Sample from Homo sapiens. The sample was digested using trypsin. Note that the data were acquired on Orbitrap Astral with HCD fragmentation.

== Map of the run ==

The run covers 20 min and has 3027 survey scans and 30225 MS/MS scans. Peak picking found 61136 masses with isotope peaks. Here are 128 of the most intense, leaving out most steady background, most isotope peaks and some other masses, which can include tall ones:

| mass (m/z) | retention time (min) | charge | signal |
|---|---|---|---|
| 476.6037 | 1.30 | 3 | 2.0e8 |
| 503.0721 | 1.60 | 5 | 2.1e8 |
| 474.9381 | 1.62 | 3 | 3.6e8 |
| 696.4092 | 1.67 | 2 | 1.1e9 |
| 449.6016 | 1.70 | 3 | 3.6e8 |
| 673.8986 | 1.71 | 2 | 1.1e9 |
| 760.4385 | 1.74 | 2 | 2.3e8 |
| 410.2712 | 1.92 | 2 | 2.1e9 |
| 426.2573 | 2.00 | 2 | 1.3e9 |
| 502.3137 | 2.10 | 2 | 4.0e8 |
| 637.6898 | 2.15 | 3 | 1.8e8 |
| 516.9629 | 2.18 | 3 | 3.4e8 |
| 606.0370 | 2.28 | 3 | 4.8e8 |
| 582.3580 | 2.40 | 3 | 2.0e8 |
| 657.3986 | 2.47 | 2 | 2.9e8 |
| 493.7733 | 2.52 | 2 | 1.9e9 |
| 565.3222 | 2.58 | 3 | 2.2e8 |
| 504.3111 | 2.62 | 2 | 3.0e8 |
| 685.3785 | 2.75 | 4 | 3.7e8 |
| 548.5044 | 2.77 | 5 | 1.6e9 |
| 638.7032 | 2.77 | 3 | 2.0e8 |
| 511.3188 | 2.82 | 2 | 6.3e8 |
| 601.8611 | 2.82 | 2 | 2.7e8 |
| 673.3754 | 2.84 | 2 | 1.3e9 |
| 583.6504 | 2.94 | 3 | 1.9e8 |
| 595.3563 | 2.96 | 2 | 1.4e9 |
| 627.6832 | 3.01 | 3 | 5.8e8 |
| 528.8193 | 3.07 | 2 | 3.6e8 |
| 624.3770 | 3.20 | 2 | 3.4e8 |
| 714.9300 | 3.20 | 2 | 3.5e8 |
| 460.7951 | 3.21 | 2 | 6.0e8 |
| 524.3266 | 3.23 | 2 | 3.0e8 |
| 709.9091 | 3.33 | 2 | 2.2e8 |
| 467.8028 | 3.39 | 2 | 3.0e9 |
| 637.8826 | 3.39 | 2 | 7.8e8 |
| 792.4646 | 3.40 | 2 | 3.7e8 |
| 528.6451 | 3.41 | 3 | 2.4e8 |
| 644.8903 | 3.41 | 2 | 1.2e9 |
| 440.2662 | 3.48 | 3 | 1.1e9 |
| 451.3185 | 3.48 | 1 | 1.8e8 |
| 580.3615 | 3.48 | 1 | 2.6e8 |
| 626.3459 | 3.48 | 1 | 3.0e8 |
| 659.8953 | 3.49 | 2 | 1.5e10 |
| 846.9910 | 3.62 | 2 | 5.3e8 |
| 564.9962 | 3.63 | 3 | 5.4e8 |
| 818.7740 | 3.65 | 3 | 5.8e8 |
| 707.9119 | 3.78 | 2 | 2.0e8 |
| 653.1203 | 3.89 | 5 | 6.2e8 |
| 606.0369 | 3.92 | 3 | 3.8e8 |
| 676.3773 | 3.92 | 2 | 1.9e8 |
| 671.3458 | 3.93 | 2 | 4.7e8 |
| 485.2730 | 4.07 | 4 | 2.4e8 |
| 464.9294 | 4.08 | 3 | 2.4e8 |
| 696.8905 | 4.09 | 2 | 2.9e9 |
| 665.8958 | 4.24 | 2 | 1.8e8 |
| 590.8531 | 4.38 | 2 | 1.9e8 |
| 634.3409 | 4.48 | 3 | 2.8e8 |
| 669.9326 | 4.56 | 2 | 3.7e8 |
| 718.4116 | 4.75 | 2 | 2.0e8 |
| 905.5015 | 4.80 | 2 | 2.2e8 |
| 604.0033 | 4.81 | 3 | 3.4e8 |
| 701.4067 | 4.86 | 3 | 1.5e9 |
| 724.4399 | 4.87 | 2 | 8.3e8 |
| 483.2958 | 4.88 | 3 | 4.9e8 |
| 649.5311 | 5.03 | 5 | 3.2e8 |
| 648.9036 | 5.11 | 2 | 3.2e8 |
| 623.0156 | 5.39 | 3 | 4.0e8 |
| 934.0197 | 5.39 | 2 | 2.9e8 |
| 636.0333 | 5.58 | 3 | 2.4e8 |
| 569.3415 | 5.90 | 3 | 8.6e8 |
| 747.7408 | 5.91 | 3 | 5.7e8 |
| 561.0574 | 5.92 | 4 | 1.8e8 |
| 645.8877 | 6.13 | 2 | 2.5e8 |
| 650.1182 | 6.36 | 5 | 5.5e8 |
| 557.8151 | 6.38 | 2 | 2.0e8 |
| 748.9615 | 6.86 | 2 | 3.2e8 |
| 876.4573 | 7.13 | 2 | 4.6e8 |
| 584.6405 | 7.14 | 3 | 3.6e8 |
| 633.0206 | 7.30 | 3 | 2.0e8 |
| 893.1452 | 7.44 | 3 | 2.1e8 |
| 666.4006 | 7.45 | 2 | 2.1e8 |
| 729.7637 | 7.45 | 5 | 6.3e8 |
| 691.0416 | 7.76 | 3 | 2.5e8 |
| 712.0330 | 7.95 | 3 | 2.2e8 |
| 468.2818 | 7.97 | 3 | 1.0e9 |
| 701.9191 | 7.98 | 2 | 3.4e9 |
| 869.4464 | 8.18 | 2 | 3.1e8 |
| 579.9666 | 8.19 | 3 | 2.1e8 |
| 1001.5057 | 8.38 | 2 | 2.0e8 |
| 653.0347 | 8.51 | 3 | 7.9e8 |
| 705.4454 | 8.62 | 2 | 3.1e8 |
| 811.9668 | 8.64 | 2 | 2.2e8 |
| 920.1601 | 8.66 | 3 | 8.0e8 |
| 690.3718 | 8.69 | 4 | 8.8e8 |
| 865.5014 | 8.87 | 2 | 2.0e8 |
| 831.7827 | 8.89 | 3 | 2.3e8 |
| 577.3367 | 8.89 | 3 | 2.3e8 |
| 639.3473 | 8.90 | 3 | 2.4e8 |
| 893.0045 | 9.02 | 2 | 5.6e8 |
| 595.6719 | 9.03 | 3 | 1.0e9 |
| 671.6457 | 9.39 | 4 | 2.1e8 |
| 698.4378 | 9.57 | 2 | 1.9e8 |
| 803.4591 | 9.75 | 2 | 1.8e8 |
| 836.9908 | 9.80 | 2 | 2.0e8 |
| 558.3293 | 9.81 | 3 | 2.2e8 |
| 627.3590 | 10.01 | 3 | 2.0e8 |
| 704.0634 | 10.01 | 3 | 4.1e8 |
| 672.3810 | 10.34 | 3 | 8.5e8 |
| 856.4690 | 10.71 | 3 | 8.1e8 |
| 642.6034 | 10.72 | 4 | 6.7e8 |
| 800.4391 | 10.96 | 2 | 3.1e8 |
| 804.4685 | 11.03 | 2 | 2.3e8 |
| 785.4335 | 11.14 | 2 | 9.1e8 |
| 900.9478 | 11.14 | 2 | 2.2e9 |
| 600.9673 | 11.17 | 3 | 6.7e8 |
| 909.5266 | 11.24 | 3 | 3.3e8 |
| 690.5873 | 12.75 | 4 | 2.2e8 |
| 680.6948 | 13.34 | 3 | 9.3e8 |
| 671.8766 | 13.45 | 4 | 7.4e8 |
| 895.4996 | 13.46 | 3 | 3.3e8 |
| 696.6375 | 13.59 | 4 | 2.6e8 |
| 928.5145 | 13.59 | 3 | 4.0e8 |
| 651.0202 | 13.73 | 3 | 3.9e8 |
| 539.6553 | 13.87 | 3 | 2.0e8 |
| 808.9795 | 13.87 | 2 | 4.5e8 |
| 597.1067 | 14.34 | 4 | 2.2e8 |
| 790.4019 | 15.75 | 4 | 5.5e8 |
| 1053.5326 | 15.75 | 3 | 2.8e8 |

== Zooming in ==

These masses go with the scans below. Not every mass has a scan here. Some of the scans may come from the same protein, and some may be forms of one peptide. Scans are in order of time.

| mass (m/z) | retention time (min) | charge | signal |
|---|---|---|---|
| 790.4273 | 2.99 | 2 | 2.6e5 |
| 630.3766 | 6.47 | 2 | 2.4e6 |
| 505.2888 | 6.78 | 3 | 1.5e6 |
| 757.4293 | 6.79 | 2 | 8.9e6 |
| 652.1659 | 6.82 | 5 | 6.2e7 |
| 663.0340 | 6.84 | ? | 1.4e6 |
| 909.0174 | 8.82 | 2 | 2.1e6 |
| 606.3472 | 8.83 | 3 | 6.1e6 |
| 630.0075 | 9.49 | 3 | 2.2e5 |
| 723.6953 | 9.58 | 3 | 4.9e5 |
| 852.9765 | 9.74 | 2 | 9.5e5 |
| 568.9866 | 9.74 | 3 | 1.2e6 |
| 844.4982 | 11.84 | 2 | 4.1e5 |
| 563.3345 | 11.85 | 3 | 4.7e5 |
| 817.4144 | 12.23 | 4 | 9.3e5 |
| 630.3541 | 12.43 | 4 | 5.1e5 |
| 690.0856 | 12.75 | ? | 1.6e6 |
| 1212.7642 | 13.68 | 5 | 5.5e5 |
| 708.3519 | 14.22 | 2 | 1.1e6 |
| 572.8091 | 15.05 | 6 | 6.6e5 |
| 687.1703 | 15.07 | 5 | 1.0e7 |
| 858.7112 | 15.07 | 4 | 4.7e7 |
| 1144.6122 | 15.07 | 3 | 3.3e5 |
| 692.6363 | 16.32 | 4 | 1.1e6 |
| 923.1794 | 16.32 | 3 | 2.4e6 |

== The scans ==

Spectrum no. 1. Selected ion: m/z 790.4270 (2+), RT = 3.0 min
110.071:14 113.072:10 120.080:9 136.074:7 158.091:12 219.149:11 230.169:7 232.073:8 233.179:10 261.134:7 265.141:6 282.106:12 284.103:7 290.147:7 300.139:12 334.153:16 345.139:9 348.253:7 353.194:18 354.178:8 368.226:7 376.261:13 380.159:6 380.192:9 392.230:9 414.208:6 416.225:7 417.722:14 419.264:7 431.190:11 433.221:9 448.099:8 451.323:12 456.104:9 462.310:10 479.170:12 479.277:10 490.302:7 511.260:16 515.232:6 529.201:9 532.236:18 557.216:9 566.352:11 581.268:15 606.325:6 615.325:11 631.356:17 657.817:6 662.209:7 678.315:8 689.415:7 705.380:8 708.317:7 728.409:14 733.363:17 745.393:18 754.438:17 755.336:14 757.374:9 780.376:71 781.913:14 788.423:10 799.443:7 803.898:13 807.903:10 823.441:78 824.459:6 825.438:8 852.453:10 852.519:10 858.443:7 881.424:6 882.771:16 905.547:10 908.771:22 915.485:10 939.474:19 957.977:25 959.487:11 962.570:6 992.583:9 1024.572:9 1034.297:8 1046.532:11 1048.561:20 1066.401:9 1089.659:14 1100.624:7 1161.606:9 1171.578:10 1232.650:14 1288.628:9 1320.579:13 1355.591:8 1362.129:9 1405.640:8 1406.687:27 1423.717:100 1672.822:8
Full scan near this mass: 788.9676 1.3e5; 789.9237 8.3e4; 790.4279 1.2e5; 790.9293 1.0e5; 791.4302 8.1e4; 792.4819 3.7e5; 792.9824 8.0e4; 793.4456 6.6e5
Sequence: [TMTpro]-NANTFISPQQR
Match confidence: very likely
Other possibilities: none close
From: Matrix Gla protein (MGP, P08493)
Peak annotations:
- 120.080: Imm-F
- 158.091: y1-NH3
- 414.208: y3-NH3
- 419.264: b1
- 462.310: a2
- 490.302: b2
- 511.260: y4-NH3
- 615.325: y5
- 705.380: b4
- 728.409: y6
- 781.913: precursor-NH3++
- 824.459: a5
- 852.453: b5
- 858.443: y7-NH3
- 959.487: y8-NH3
- 1161.606: y10

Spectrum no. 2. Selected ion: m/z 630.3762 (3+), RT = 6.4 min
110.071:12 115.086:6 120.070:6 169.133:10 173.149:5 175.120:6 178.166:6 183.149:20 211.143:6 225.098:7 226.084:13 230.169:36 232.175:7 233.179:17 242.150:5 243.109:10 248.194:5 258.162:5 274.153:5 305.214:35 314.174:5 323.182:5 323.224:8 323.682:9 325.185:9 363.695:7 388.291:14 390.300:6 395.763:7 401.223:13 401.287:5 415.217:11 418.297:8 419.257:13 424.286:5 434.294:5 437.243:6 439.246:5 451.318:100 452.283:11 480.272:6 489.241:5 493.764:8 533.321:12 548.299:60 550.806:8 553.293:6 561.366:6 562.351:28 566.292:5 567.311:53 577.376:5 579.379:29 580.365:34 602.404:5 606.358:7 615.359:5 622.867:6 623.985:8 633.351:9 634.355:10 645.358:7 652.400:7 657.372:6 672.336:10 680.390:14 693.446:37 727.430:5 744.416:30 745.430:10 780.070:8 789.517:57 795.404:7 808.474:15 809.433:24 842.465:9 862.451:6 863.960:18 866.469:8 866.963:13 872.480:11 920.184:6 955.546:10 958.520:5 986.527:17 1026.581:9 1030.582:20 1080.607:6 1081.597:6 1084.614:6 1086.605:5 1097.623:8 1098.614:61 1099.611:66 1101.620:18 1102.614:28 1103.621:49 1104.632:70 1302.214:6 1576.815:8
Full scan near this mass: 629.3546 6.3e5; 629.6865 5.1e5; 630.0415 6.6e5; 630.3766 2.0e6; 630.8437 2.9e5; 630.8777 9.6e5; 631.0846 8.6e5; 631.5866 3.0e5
Sequence: [TMTpro]-NEPVQNLPIQK[TMTpro] with an M+1 precursor
Match confidence: near certain
Other possibilities: none close
From: Phospholipase D1 (PLD1, Q13393)
Peak annotations:
- 305.214: whole tag
- 325.185: PVQ internal
- 419.257: b1
- 434.294: y1-NH3
- 451.318: y1
- 548.299: b2
- 561.366: y2-H2O
- 562.351: y2-NH3
- 579.379: y2
- 645.358: b3
- 744.416: b4
- 789.517: y4
- 872.480: b5
- 986.527: b6
- 1081.597: b7-H2O
- 1099.611: b7

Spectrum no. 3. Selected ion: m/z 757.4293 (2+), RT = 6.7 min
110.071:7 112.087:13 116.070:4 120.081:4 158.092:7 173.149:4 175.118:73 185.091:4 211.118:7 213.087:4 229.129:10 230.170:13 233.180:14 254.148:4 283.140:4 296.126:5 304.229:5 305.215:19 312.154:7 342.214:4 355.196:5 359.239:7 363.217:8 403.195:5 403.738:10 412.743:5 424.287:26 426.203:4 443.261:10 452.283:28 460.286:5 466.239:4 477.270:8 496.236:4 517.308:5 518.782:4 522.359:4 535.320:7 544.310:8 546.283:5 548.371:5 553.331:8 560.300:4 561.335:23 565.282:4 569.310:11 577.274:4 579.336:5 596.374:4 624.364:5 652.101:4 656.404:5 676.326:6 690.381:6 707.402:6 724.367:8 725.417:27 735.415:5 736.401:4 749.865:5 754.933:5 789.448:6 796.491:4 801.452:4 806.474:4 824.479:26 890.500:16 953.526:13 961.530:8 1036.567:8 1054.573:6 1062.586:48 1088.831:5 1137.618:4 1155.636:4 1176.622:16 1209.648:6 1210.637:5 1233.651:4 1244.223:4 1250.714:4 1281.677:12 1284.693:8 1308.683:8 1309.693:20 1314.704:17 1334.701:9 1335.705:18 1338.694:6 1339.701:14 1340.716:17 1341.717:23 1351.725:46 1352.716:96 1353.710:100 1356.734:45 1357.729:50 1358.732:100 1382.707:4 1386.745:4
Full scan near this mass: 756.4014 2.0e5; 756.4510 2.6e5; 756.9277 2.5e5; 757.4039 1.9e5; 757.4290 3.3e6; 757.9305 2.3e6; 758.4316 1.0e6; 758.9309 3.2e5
Sequence: [TMTpro]-FTATVETTIAR
Match confidence: near certain
Other possibilities: none close
From: LIM and calponin homology domains-containing protein 1 (LIMCH1, Q9UPQ0)
Peak annotations:
- 112.087: Imm-R-NH3
- 120.081: Imm-F
- 158.092: y1-NH3
- 175.118: y1
- 229.129: y2-NH3
- 305.215: whole tag
- 342.214: y3-NH3
- 359.239: y3
- 424.287: a1
- 443.261: y4-NH3
- 452.283: b1
- 460.286: y4
- 535.320: b2-H2O
- 544.310: y5-NH3
- 553.331: b2
- 561.335: y5
- 596.374: a3
- 624.364: b3
- 690.381: y6
- 707.402: b4-H2O
- 725.417: b4
- 789.448: y7
- 796.491: a5
- 806.474: b5-H2O
- 824.479: b5
- 890.500: y8
- 953.526: b6
- 961.530: y9
- 1036.567: b7-H2O
- 1054.573: b7
- 1062.586: y10
- 1137.618: b8-H2O
- 1155.636: b8
- 1250.714: b9-H2O

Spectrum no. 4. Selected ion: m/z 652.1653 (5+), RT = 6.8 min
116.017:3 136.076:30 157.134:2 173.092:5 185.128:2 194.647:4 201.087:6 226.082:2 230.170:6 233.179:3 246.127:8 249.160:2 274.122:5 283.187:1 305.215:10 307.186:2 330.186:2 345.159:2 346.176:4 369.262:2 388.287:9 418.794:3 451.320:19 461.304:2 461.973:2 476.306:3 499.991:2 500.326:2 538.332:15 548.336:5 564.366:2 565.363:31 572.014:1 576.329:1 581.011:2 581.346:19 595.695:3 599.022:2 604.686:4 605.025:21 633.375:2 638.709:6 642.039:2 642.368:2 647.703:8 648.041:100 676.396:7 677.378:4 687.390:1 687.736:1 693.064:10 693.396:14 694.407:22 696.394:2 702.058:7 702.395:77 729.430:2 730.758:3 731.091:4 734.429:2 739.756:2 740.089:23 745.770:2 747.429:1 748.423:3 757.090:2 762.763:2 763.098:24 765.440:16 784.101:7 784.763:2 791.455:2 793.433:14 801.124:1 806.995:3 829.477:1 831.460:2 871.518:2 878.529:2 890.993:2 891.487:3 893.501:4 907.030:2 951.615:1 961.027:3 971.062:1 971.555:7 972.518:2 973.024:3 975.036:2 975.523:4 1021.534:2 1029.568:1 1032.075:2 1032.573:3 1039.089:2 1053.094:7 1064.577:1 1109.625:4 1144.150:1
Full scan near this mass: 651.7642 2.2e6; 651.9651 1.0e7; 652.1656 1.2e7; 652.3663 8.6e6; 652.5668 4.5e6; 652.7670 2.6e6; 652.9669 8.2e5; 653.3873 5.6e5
Sequence: [TMTpro]-K[TMTpro]VDK[TMTpro]NDEAEYIC[Carbamidomethyl]IAENK[TMTpro] with an M+1 precursor
Match confidence: near certain
Other possibilities: none close
From: Neural cell adhesion molecule 1 (NCAM1, P13591)
Peak annotations:
- 136.076: Imm-Y
- 157.134: IA-CO internal
- 173.092: EA-CO internal
- 185.128: IA internal
- 201.087: EA internal
- 246.127: IC[Carbamidomethyl]-CO internal
- 274.122: IC[Carbamidomethyl] internal
- 283.187: y2++
- 305.215: whole tag
- 345.159: C[Carbamidomethyl]IA internal
- 369.262: b1++
- 418.794: b2++
- 451.320: y1
- 461.973: b4+++
- 476.306: b3++
- 499.991: b5+++
- 500.326: b5+++ 13C
- 538.332: b6+++
- 548.336: y2-NH3
- 565.363: y2
- 576.329: y7++
- 581.346: b7+++
- 605.025: b8+++
- 648.041: b9+++
- 676.396: y3-H2O
- 677.378: y3-NH3
- 694.407: y3
- 702.395: b10+++
- 740.089: b11+++
- 747.429: y4-H2O
- 748.423: y4-NH3
- 765.440: y4
- 793.433: b12+++
- 806.995: b6++
- 871.518: b7++
- 878.529: y5
- 907.030: b8++
- 951.615: b3
- 971.555: b9++
- 1021.534: y6-NH3
- 1053.094: b10++
- 1109.625: b11++

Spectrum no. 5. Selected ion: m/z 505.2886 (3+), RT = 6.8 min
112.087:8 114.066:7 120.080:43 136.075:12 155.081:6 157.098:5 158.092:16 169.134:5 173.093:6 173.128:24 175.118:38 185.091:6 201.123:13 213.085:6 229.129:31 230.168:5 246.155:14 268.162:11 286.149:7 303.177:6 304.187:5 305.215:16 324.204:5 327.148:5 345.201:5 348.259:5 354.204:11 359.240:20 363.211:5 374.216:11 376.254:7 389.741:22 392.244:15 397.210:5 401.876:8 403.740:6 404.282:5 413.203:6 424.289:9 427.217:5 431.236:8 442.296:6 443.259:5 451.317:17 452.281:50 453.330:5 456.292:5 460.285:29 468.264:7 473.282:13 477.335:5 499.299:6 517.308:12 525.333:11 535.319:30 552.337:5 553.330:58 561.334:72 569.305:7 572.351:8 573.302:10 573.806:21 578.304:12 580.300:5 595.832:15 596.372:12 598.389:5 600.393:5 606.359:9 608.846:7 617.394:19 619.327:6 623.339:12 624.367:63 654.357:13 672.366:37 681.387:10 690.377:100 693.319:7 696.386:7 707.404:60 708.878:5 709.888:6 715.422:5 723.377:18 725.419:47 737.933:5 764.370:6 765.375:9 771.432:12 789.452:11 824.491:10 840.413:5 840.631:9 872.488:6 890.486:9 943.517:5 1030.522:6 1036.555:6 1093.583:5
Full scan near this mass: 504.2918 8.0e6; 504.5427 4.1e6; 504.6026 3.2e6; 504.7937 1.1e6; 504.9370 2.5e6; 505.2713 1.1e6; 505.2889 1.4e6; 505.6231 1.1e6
Same neutral mass as scan 3, at another charge and at about the same time. Shared peaks include that scan's b5, y1, y3, y4, y5, y6, y7 and y8.
Sequence: [TMTpro]-FTATVETTIAR
Match confidence: near certain
Other possibilities: none close
From: LIM and calponin homology domains-containing protein 1 (LIMCH1, Q9UPQ0)
Peak annotations:
- 112.087: Imm-R-NH3
- 120.080: Imm-F
- 155.081: TA-H2O internal
- 158.092: y1-NH3
- 173.093: TA internal
- 173.128: TV-CO internal
- 175.118: y1
- 201.123: TV internal
- 229.129: y2-NH3
- 246.155: y2
- 305.215: whole tag
- 359.240: y3
- 424.289: a1
- 443.259: y4-NH3
- 452.281: b1
- 460.285: y4
- 525.333: a2
- 535.319: b2-H2O
- 553.330: b2
- 561.334: y5
- 596.372: a3
- 606.359: b3-H2O
- 624.367: b3
- 672.366: y6-H2O
- 690.377: y6
- 707.404: b4-H2O
- 725.419: b4
- 771.432: y7-H2O
- 789.452: y7
- 824.491: b5
- 872.488: y8-H2O
- 890.486: y8
- 943.517: y9-H2O
- 1036.555: b7-H2O
Probably mixed in: [TMTpro]-AQLMADFQAGR [z=3] - y3 303.177, y4 431.236, y5 578.304, b3 617.394, y7 764.370

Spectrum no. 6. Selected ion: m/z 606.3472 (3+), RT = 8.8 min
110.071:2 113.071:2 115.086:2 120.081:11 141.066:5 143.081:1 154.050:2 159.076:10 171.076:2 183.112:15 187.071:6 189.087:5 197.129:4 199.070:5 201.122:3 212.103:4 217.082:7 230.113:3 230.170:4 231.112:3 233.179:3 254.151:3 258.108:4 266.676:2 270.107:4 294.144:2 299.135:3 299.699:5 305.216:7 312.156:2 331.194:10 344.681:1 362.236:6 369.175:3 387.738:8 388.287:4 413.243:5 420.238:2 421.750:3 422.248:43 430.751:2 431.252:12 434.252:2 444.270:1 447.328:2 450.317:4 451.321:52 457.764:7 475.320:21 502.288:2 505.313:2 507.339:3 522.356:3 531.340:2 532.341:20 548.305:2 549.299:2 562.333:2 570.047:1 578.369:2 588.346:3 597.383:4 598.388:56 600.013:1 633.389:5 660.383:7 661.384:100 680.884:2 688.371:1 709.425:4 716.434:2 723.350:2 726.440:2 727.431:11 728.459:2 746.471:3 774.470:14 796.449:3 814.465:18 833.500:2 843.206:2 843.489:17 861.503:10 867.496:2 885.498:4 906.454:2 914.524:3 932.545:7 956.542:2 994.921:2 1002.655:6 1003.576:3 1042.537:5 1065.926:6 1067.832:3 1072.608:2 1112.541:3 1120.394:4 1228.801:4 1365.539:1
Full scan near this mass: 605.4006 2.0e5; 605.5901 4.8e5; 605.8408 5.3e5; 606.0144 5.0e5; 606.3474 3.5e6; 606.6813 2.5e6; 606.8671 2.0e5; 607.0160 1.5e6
Sequence: [TMTpro]-GLGEISAASEFK[TMTpro]
Match confidence: near certain
Other possibilities: none close
From: Neural cell adhesion molecule 1 (NCAM1, P13591)
Peak annotations:
- 115.086: AA-CO internal
- 120.081: Imm-F
- 141.066: SA-H2O internal
- 143.081: AA internal
- 159.076: SA internal
- 183.112: IS-H2O internal
- 187.071: GE internal
- 189.087: SE-CO internal
- 199.070: SE-H2O internal
- 201.122: IS internal
- 212.103: SAA-H2O internal
- 217.082: SE internal
- 230.113: SAA internal
- 299.699: y2++
- 305.216: whole tag
- 362.236: b1
- 413.243: LGEI internal
- 434.252: y5-H2O++
- 447.328: a2
- 451.321: y1
- 475.320: b2
- 532.341: b3
- 598.388: y2
- 633.389: a4
- 661.384: b4
- 709.425: y3-H2O
- 727.431: y3
- 746.471: a5
- 774.470: b5
- 796.449: y4-H2O
- 814.465: y4
- 843.489: b6-H2O
- 861.503: b6
- 867.496: y5-H2O
- 885.498: y5
- 914.524: b7-H2O
- 932.545: b7
- 956.542: y6
- 1003.576: b8

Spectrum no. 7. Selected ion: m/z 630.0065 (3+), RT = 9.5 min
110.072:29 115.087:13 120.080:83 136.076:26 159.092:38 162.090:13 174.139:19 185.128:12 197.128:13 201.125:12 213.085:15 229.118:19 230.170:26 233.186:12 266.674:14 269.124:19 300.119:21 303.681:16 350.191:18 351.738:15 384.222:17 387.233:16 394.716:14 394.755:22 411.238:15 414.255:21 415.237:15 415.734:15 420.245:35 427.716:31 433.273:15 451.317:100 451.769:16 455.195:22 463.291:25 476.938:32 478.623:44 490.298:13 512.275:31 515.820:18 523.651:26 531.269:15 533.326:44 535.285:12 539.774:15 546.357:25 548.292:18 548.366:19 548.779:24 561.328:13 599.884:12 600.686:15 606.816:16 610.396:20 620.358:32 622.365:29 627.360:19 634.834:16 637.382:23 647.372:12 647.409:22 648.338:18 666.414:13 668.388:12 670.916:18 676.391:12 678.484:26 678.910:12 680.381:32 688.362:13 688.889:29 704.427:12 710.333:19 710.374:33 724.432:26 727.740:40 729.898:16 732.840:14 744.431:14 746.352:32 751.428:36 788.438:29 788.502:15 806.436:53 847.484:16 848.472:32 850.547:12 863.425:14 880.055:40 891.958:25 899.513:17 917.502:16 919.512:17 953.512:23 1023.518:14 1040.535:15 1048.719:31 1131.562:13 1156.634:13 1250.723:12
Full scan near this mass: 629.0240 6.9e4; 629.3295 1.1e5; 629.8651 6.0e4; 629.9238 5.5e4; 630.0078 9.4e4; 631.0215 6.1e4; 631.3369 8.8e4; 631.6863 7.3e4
Sequence: [TMTpro]-DISWFSPNGEK[TMTpro]
Match confidence: near certain
Other possibilities: none close
From: Neural cell adhesion molecule 1 (NCAM1, P13591)
Peak annotations:
- 120.080: Imm-F
- 159.092: Imm-W
- 269.124: PNG internal
- 415.734: y5-H2O++
- 420.245: b1
- 451.317: y1
- 533.326: b2
- 620.358: b3
- 634.834: y8++
- 637.382: y3
- 751.428: y4
- 788.438: b4-H2O
- 806.436: b4
- 848.472: y5
- 917.502: y6-H2O
- 953.512: b5
- 1040.535: b6

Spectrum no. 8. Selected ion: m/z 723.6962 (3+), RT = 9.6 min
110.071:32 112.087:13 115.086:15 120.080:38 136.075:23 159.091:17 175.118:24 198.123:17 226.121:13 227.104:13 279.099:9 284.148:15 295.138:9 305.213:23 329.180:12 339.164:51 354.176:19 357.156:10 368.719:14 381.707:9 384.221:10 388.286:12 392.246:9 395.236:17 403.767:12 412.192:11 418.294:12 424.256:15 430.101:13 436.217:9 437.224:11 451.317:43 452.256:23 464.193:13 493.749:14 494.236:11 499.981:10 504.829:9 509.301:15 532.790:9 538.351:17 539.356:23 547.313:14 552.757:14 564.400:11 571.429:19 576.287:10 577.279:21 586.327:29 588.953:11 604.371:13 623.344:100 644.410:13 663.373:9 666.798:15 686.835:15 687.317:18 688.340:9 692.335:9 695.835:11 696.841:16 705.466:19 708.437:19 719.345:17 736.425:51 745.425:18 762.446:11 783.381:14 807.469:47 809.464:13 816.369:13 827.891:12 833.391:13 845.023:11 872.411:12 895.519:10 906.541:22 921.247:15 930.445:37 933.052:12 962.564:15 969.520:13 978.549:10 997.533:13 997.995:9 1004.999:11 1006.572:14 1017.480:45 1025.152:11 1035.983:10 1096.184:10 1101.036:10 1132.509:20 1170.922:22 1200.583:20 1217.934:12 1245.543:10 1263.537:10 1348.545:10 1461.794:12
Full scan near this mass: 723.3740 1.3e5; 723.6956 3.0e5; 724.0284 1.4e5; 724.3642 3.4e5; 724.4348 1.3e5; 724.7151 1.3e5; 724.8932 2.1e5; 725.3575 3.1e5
Sequence: [TMTpro]-FGNLAVMDSPQQIC[Carbamidomethyl]ER
Match confidence: near certain
Other possibilities: none close
From: 26S proteasome non-ATPase regulatory subunit 5 (PSMD5, Q16401)
Peak annotations:
- 112.087: Imm-R-NH3
- 120.080: Imm-F
- 175.118: y1
- 305.213: whole tag
- 354.176: PQQ internal
- 464.193: y3
- 509.301: b2
- 577.279: y4
- 623.344: b3
- 687.317: y5-H2O
- 708.437: a4
- 736.425: b4
- 807.469: b5
- 816.369: y6-NH3
- 833.391: y6
- 906.541: b6
- 930.445: y7
- 1017.480: y8
- 1132.509: y9
- 1245.543: y10-H2O
- 1263.537: y10

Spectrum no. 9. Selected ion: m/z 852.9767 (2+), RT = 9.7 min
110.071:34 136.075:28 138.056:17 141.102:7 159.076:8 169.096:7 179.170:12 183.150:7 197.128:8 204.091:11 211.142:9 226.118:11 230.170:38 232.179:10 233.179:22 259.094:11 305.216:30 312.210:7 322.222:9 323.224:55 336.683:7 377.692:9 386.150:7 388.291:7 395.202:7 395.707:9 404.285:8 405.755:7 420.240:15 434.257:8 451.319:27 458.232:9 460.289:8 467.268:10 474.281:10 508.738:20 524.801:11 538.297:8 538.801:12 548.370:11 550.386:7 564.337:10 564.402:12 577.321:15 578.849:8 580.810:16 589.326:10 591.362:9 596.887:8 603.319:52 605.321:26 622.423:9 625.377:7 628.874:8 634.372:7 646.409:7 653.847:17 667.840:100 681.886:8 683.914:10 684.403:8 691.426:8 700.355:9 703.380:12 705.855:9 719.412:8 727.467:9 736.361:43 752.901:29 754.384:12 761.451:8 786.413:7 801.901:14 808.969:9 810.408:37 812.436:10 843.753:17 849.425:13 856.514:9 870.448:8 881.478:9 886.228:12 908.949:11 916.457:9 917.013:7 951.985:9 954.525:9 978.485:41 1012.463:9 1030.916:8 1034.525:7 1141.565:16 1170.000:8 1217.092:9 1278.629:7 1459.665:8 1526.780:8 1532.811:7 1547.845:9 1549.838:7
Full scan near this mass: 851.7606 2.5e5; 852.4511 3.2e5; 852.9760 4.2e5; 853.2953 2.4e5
Sequence: [TMTpro]-DNAMLEYLK[TMTpro]
Match confidence: near certain
Other possibilities: none close
From: Ezrin (EZR, P15311)
Peak annotations:
- 136.075: Imm-Y
- 305.216: whole tag
- 420.240: b1
- 451.319: y1
- 564.402: y2
- 577.321: a3
- 605.321: b3
- 727.467: y3
- 736.361: b4
- 856.514: y4
- 978.485: b6

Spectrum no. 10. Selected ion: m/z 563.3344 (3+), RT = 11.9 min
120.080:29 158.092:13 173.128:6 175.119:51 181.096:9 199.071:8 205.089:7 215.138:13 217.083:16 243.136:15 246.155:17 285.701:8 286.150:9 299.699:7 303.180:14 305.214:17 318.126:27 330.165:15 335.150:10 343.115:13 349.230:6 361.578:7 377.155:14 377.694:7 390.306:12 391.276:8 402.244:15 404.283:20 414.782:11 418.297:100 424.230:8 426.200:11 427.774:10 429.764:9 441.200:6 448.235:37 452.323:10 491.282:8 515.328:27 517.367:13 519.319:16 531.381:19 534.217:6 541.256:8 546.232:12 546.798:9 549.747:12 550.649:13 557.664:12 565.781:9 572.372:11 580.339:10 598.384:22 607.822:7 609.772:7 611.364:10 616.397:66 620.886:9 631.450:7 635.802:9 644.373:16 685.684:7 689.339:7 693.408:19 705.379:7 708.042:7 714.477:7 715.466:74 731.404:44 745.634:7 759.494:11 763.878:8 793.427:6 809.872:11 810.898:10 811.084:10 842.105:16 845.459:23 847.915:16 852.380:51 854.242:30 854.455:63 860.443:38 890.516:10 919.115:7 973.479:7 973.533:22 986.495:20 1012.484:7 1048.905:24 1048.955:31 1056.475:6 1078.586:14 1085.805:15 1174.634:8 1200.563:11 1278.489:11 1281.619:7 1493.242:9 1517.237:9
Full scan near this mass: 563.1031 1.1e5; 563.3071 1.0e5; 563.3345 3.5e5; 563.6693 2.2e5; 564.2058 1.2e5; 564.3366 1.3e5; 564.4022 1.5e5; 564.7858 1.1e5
Sequence: [TMTpro]-LPTVLESELVQR
Match confidence: near certain
Other possibilities: none close
From: Rho guanine nucleotide exchange factor 18 (ARHGEF18, Q6ZSZ5)
Peak annotations:
- 158.092: y1-NH3
- 175.119: y1
- 286.150: y2-NH3
- 303.180: y2
- 305.214: whole tag
- 330.165: LES internal
- 390.306: a1
- 402.244: y3
- 418.297: b1
- 515.328: y4
- 557.664: precursor-NH3+++
- 598.384: b3-H2O
- 616.397: b3
- 644.373: y5
- 715.466: b4
- 731.404: y6
- 860.443: y7
- 973.533: y8

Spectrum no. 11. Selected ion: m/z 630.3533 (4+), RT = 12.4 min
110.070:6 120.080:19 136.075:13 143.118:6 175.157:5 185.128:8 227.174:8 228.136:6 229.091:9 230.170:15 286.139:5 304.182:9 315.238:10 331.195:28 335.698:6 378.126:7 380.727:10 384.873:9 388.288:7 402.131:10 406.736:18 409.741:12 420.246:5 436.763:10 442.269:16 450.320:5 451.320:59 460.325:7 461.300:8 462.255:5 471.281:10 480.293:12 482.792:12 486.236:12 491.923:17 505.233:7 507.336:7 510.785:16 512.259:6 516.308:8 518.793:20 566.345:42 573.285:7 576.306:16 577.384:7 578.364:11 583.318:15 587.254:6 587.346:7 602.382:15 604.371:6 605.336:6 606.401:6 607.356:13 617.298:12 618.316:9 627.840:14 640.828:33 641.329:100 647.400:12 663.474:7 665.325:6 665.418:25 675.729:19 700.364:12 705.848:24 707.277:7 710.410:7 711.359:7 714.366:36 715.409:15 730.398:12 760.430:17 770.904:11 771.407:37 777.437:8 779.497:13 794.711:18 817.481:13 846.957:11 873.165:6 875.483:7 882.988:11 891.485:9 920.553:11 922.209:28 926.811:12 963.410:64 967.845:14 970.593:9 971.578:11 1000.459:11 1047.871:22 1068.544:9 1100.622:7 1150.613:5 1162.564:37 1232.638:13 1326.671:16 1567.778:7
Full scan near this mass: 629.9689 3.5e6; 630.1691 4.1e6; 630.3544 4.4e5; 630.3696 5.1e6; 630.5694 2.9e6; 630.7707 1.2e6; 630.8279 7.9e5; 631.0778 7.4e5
Sequence: [TMTpro]-HPAGQQLDEFLQLAVDK[TMTpro] with an M+1 precursor
Match confidence: near certain
Other possibilities: none close
From: MMS19 nucleotide excision repair protein homolog (MMS19, Q96T76)
Peak annotations:
- 110.070: Imm-H
- 120.080: Imm-F
- 286.139: AVD internal
- 442.269: b1
- 451.320: y1
- 462.255: b6++
- 480.293: y6-H2O++
- 518.793: b7++
- 566.345: y2
- 576.306: b8++
- 640.828: b9++
- 641.329: b9++ 13C
- 647.400: y3-H2O
- 665.418: y3
- 705.848: b10-NH3++
- 714.366: b10++
- 770.904: b11++
- 771.407: b11++ 13C
- 777.437: b5-H2O
- 891.485: b13++

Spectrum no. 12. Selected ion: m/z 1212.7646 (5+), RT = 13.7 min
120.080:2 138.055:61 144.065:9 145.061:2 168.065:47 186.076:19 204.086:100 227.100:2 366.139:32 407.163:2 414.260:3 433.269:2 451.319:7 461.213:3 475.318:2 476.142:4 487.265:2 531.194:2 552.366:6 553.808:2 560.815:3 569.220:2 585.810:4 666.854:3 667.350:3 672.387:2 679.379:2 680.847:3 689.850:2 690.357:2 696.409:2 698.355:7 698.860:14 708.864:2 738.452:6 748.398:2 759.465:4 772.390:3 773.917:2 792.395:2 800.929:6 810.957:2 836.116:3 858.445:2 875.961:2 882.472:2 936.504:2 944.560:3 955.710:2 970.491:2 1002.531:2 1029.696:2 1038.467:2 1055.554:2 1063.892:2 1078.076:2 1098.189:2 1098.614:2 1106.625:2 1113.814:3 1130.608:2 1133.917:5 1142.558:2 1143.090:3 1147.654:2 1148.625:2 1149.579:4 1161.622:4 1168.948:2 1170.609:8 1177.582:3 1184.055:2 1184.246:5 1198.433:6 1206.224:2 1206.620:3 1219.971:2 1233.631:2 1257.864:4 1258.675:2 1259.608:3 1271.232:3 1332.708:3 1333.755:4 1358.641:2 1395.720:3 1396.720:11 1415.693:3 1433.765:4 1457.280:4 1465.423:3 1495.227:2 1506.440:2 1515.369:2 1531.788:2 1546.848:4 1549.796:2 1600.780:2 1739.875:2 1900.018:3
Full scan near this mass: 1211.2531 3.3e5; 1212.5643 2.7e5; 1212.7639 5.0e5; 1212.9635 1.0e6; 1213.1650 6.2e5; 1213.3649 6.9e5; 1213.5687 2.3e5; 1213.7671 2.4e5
Sequence: unidentified

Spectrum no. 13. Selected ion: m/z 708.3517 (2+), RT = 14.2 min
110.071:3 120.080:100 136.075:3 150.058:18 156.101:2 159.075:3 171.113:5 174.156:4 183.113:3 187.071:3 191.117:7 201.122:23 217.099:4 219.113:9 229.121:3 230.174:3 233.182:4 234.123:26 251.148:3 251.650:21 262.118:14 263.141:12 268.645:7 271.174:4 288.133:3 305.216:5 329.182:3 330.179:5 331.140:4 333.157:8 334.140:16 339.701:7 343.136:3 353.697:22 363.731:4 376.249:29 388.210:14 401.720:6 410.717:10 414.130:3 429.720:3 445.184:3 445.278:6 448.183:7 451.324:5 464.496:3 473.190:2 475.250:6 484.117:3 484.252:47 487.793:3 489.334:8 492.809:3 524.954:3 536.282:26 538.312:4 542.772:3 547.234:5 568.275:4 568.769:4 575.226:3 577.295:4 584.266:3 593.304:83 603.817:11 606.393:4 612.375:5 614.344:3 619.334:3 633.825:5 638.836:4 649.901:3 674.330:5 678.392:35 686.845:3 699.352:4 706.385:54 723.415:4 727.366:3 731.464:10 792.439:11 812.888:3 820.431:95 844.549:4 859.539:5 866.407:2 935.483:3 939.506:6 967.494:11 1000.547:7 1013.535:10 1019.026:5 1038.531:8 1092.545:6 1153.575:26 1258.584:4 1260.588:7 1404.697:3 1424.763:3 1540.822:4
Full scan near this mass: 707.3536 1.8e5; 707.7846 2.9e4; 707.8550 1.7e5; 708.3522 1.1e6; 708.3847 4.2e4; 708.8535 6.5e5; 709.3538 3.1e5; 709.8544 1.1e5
Sequence: [TMTpro]-AC[Carbamidomethyl]GLNFADLM
Match confidence: near certain
Other possibilities: none close
From: Synaptic vesicle membrane protein VAT-1 homolog (VAT1, Q99536)
Peak annotations:
- 120.080: Imm-F
- 150.058: y1
- 159.075: AD-CO internal
- 171.113: GL internal
- 187.071: AD internal
- 191.117: FA-CO internal
- 219.113: FA internal
- 234.123: NF-CO internal
- 262.118: NF internal
- 263.141: y2
- 305.216: whole tag
- 331.140: C[Carbamidomethyl]GL internal
- 333.157: NFA internal
- 334.140: FAD internal
- 376.249: b1
- 445.184: C[Carbamidomethyl]GLN internal
- 448.183: NFAD internal
- 536.282: b2
- 593.304: b3
- 678.392: a4
- 699.352: precursor-H2O++
- 706.385: b4
- 792.439: a5
- 820.431: b5
- 939.506: a6
- 967.494: b6
- 1038.531: b7
- 1153.575: b8

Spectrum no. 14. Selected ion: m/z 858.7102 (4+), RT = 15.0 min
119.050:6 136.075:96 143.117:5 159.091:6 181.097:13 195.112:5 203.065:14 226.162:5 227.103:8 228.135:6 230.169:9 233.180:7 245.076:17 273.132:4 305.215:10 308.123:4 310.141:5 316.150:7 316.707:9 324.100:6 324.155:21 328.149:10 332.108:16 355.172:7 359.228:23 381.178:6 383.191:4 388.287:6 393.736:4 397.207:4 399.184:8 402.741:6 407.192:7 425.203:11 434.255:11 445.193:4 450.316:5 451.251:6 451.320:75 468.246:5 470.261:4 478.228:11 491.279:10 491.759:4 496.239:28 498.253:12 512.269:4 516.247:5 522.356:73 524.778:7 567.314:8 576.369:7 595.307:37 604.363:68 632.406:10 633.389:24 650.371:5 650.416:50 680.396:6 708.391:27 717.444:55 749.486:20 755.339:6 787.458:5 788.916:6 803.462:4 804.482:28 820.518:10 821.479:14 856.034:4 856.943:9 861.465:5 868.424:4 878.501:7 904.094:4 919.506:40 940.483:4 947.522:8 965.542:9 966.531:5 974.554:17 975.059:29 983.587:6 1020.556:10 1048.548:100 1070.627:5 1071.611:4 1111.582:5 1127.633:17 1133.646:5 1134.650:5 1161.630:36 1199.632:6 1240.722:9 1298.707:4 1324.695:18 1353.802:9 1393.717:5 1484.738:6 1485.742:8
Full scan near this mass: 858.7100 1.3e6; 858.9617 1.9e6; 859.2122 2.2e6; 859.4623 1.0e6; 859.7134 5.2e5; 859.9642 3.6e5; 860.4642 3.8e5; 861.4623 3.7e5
Sequence: [TMTpro]-EGILSDEIYC[Carbamidomethyl]PPETAVLLGSYAVQAK[TMTpro]
Match confidence: near certain
Other possibilities: none close
From: Ezrin (EZR, P15311)
Peak annotations:
- 136.075: Imm-Y
- 195.112: PP internal
- 203.065: SD internal
- 226.162: y1++
- 227.103: PE internal
- 228.135: VQ internal
- 245.076: DE internal
- 305.215: whole tag
- 308.123: GSY internal
- 310.141: PET-H2O internal
- 316.150: LSD internal
- 324.100: YC[Carbamidomethyl] internal
- 324.155: PPE internal
- 328.149: PET internal
- 332.108: SDE internal
- 399.184: PETA internal
- 425.203: PPET internal
- 434.255: b1
- 445.193: LSDE internal
- 451.320: y1
- 491.279: b2
- 496.239: PPETA internal
- 498.253: PETAV internal
- 522.356: y2
- 576.369: a3
- 595.307: PPETAV internal
- 604.363: b3
- 632.406: y3-H2O
- 633.389: y3-NH3
- 650.416: y3
- 717.444: b4
- 749.486: y4
- 804.482: b5
- 820.518: y5
- 919.506: b6
- 965.542: y16-H2O++
- 974.554: y16++
- 975.059: y16++ 13C
- 983.587: y6
- 1020.556: a7
- 1048.548: b7
- 1070.627: y7
- 1127.633: y8
- 1161.630: b8
- 1240.722: y9
- 1324.695: b9
- 1353.802: y10
- 1484.738: b10
- 1485.742: b10 13C

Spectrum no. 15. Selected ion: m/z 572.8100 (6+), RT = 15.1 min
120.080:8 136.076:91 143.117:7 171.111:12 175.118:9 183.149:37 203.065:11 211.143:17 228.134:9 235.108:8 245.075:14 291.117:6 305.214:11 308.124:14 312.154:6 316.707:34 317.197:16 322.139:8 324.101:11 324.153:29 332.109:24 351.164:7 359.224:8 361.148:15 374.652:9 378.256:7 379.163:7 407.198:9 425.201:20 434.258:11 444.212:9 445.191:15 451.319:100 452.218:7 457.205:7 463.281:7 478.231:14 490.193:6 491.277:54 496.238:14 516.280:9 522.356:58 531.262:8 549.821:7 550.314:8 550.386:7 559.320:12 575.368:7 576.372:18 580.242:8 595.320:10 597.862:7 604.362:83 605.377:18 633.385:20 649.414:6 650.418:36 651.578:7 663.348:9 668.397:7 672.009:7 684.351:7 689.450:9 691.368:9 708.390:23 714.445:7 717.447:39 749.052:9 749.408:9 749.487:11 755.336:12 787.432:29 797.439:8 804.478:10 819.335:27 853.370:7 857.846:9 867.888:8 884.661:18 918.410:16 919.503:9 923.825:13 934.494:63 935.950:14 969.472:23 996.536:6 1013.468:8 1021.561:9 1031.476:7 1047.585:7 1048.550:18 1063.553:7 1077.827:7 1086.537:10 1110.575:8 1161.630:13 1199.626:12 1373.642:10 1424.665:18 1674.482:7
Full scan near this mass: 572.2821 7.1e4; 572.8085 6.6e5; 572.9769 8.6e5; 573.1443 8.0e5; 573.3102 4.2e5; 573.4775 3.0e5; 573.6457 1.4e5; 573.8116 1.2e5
The same neutral mass as scan 14, in a different charge state and at about the same time. The peaks in common include scan 14's b5, b6, b7, b8, y1, y2, y3 and y4.
Sequence: [TMTpro]-EGILSDEIYC[Carbamidomethyl]PPETAVLLGSYAVQAK[TMTpro]
Match confidence: very likely
Other possibilities: none close
From: Ezrin (EZR, P15311)
Peak annotations:
- 136.076: Imm-Y
- 305.214: whole tag
- 308.124: GSY internal
- 317.197: y3-NH3++
- 322.139: SYA internal
- 324.153: PPE internal
- 332.109: SDE internal
- 379.163: GSYA internal
- 425.201: PPET internal
- 434.258: b1
- 445.191: LSDE internal
- 451.319: y1
- 463.281: a2
- 491.277: b2
- 496.238: PPETA internal
- 522.356: y2
- 576.372: a3
- 604.362: b3
- 633.385: y3-NH3
- 650.418: y3
- 668.397: y10-H2O++
- 689.450: a4
- 717.447: b4
- 749.487: y4
- 804.478: b5
- 919.503: b6
- 1048.550: b7
- 1161.630: b8

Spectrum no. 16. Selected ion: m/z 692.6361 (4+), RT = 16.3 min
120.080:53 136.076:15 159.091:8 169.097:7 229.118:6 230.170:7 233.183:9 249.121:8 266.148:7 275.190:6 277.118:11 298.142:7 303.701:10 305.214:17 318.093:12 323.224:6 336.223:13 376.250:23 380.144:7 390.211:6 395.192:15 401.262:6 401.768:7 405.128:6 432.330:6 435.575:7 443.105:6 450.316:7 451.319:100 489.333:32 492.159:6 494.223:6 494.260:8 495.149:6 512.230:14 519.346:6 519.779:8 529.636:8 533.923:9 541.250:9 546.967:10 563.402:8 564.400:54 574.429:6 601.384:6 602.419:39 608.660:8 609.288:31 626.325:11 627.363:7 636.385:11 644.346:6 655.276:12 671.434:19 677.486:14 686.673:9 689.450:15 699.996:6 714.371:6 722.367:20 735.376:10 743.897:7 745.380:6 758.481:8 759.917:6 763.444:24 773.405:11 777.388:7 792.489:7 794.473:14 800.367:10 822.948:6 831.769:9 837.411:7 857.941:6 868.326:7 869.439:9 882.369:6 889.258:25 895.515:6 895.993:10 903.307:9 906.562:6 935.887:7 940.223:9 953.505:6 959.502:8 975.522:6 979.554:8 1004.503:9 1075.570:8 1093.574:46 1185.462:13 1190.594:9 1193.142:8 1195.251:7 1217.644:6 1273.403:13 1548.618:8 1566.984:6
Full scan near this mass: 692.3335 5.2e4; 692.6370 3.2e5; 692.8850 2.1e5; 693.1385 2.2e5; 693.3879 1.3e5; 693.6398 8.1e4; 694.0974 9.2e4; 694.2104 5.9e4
Sequence: [TMTpro]-ALLSSSDDPPAEVDIFELLK[TMTpro]
Match confidence: very likely
Other possibilities: none close
From: TBC1 domain family member 9B (TBC1D9B, Q66K14)
Peak annotations:
- 120.080: Imm-F
- 266.148: PPA internal
- 305.214: whole tag
- 318.093: SDD internal
- 376.250: b1
- 395.192: PPAE internal
- 451.319: y1
- 489.333: b2
- 494.260: PPAEV internal
- 512.230: PAEVD internal
- 564.400: y2
- 574.429: a3
- 602.419: b3
- 609.288: PPAEVD internal
- 671.434: b4-H2O
- 677.486: y3
- 689.450: b4
- 758.481: b5-H2O
- 1075.570: b8-H2O
- 1093.574: b8

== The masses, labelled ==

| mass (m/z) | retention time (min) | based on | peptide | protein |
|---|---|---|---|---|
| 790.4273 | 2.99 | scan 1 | [TMTpro]-NANTFISPQQR | MGP |
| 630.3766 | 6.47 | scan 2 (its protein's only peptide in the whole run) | [TMTpro]-NEPVQNLPIQK[TMTpro] with an M+1 precursor | PLD1 (rests on one peptide) |
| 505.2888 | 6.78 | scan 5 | [TMTpro]-FTATVETTIAR | LIMCH1 |
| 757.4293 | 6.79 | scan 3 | [TMTpro]-FTATVETTIAR | LIMCH1 |
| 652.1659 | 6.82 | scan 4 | [TMTpro]-K[TMTpro]VDK[TMTpro]NDEAEYIC[Carbamidomethyl]IAENK[TMTpro] with an M+1 precursor | NCAM1 |
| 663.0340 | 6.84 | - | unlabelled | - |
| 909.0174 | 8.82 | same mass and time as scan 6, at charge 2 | [TMTpro]-GLGEISAASEFK[TMTpro] | NCAM1 |
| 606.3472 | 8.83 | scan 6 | [TMTpro]-GLGEISAASEFK[TMTpro] | NCAM1 |
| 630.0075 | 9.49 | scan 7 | [TMTpro]-DISWFSPNGEK[TMTpro] | NCAM1 |
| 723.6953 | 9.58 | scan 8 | [TMTpro]-FGNLAVMDSPQQIC[Carbamidomethyl]ER | PSMD5 |
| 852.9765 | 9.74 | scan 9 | [TMTpro]-DNAMLEYLK[TMTpro] | EZR |
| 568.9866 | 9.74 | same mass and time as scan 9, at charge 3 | [TMTpro]-DNAMLEYLK[TMTpro] | EZR |
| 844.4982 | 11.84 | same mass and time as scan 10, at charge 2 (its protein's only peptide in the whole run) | [TMTpro]-LPTVLESELVQR | ARHGEF18 (rests on one peptide) |
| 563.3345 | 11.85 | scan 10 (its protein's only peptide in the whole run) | [TMTpro]-LPTVLESELVQR | ARHGEF18 (rests on one peptide) |
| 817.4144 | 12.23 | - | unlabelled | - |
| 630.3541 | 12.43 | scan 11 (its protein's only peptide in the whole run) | [TMTpro]-HPAGQQLDEFLQLAVDK[TMTpro] with an M+1 precursor | MMS19 (rests on one peptide) |
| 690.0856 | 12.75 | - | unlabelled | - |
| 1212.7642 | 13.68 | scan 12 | unlabelled | - |
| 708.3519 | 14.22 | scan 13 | [TMTpro]-AC[Carbamidomethyl]GLNFADLM | VAT1 |
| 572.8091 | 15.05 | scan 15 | [TMTpro]-EGILSDEIYC[Carbamidomethyl]PPETAVLLGSYAVQAK[TMTpro] | EZR |
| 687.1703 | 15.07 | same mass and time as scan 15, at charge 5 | [TMTpro]-EGILSDEIYC[Carbamidomethyl]PPETAVLLGSYAVQAK[TMTpro] | EZR |
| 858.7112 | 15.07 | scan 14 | [TMTpro]-EGILSDEIYC[Carbamidomethyl]PPETAVLLGSYAVQAK[TMTpro] | EZR |
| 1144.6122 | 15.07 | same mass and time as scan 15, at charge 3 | [TMTpro]-EGILSDEIYC[Carbamidomethyl]PPETAVLLGSYAVQAK[TMTpro] | EZR |
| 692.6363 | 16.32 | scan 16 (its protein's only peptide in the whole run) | [TMTpro]-ALLSSSDDPPAEVDIFELLK[TMTpro] | TBC1D9B (rests on one peptide) |
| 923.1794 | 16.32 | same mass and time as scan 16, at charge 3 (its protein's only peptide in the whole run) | [TMTpro]-ALLSSSDDPPAEVDIFELLK[TMTpro] | TBC1D9B (rests on one peptide) |

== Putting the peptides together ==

- Scans 4, 6 and 7: 3 peptides of Neural cell adhesion molecule 1 (NCAM1, P13591). These scans cover residues 51-61, 276-292 and 593-604 of its 858 residues.
- Scans 9, 14 and 15: 2 peptides of Ezrin (EZR, P15311). These scans cover residues 108-133 and 185-193 of its 586 residues.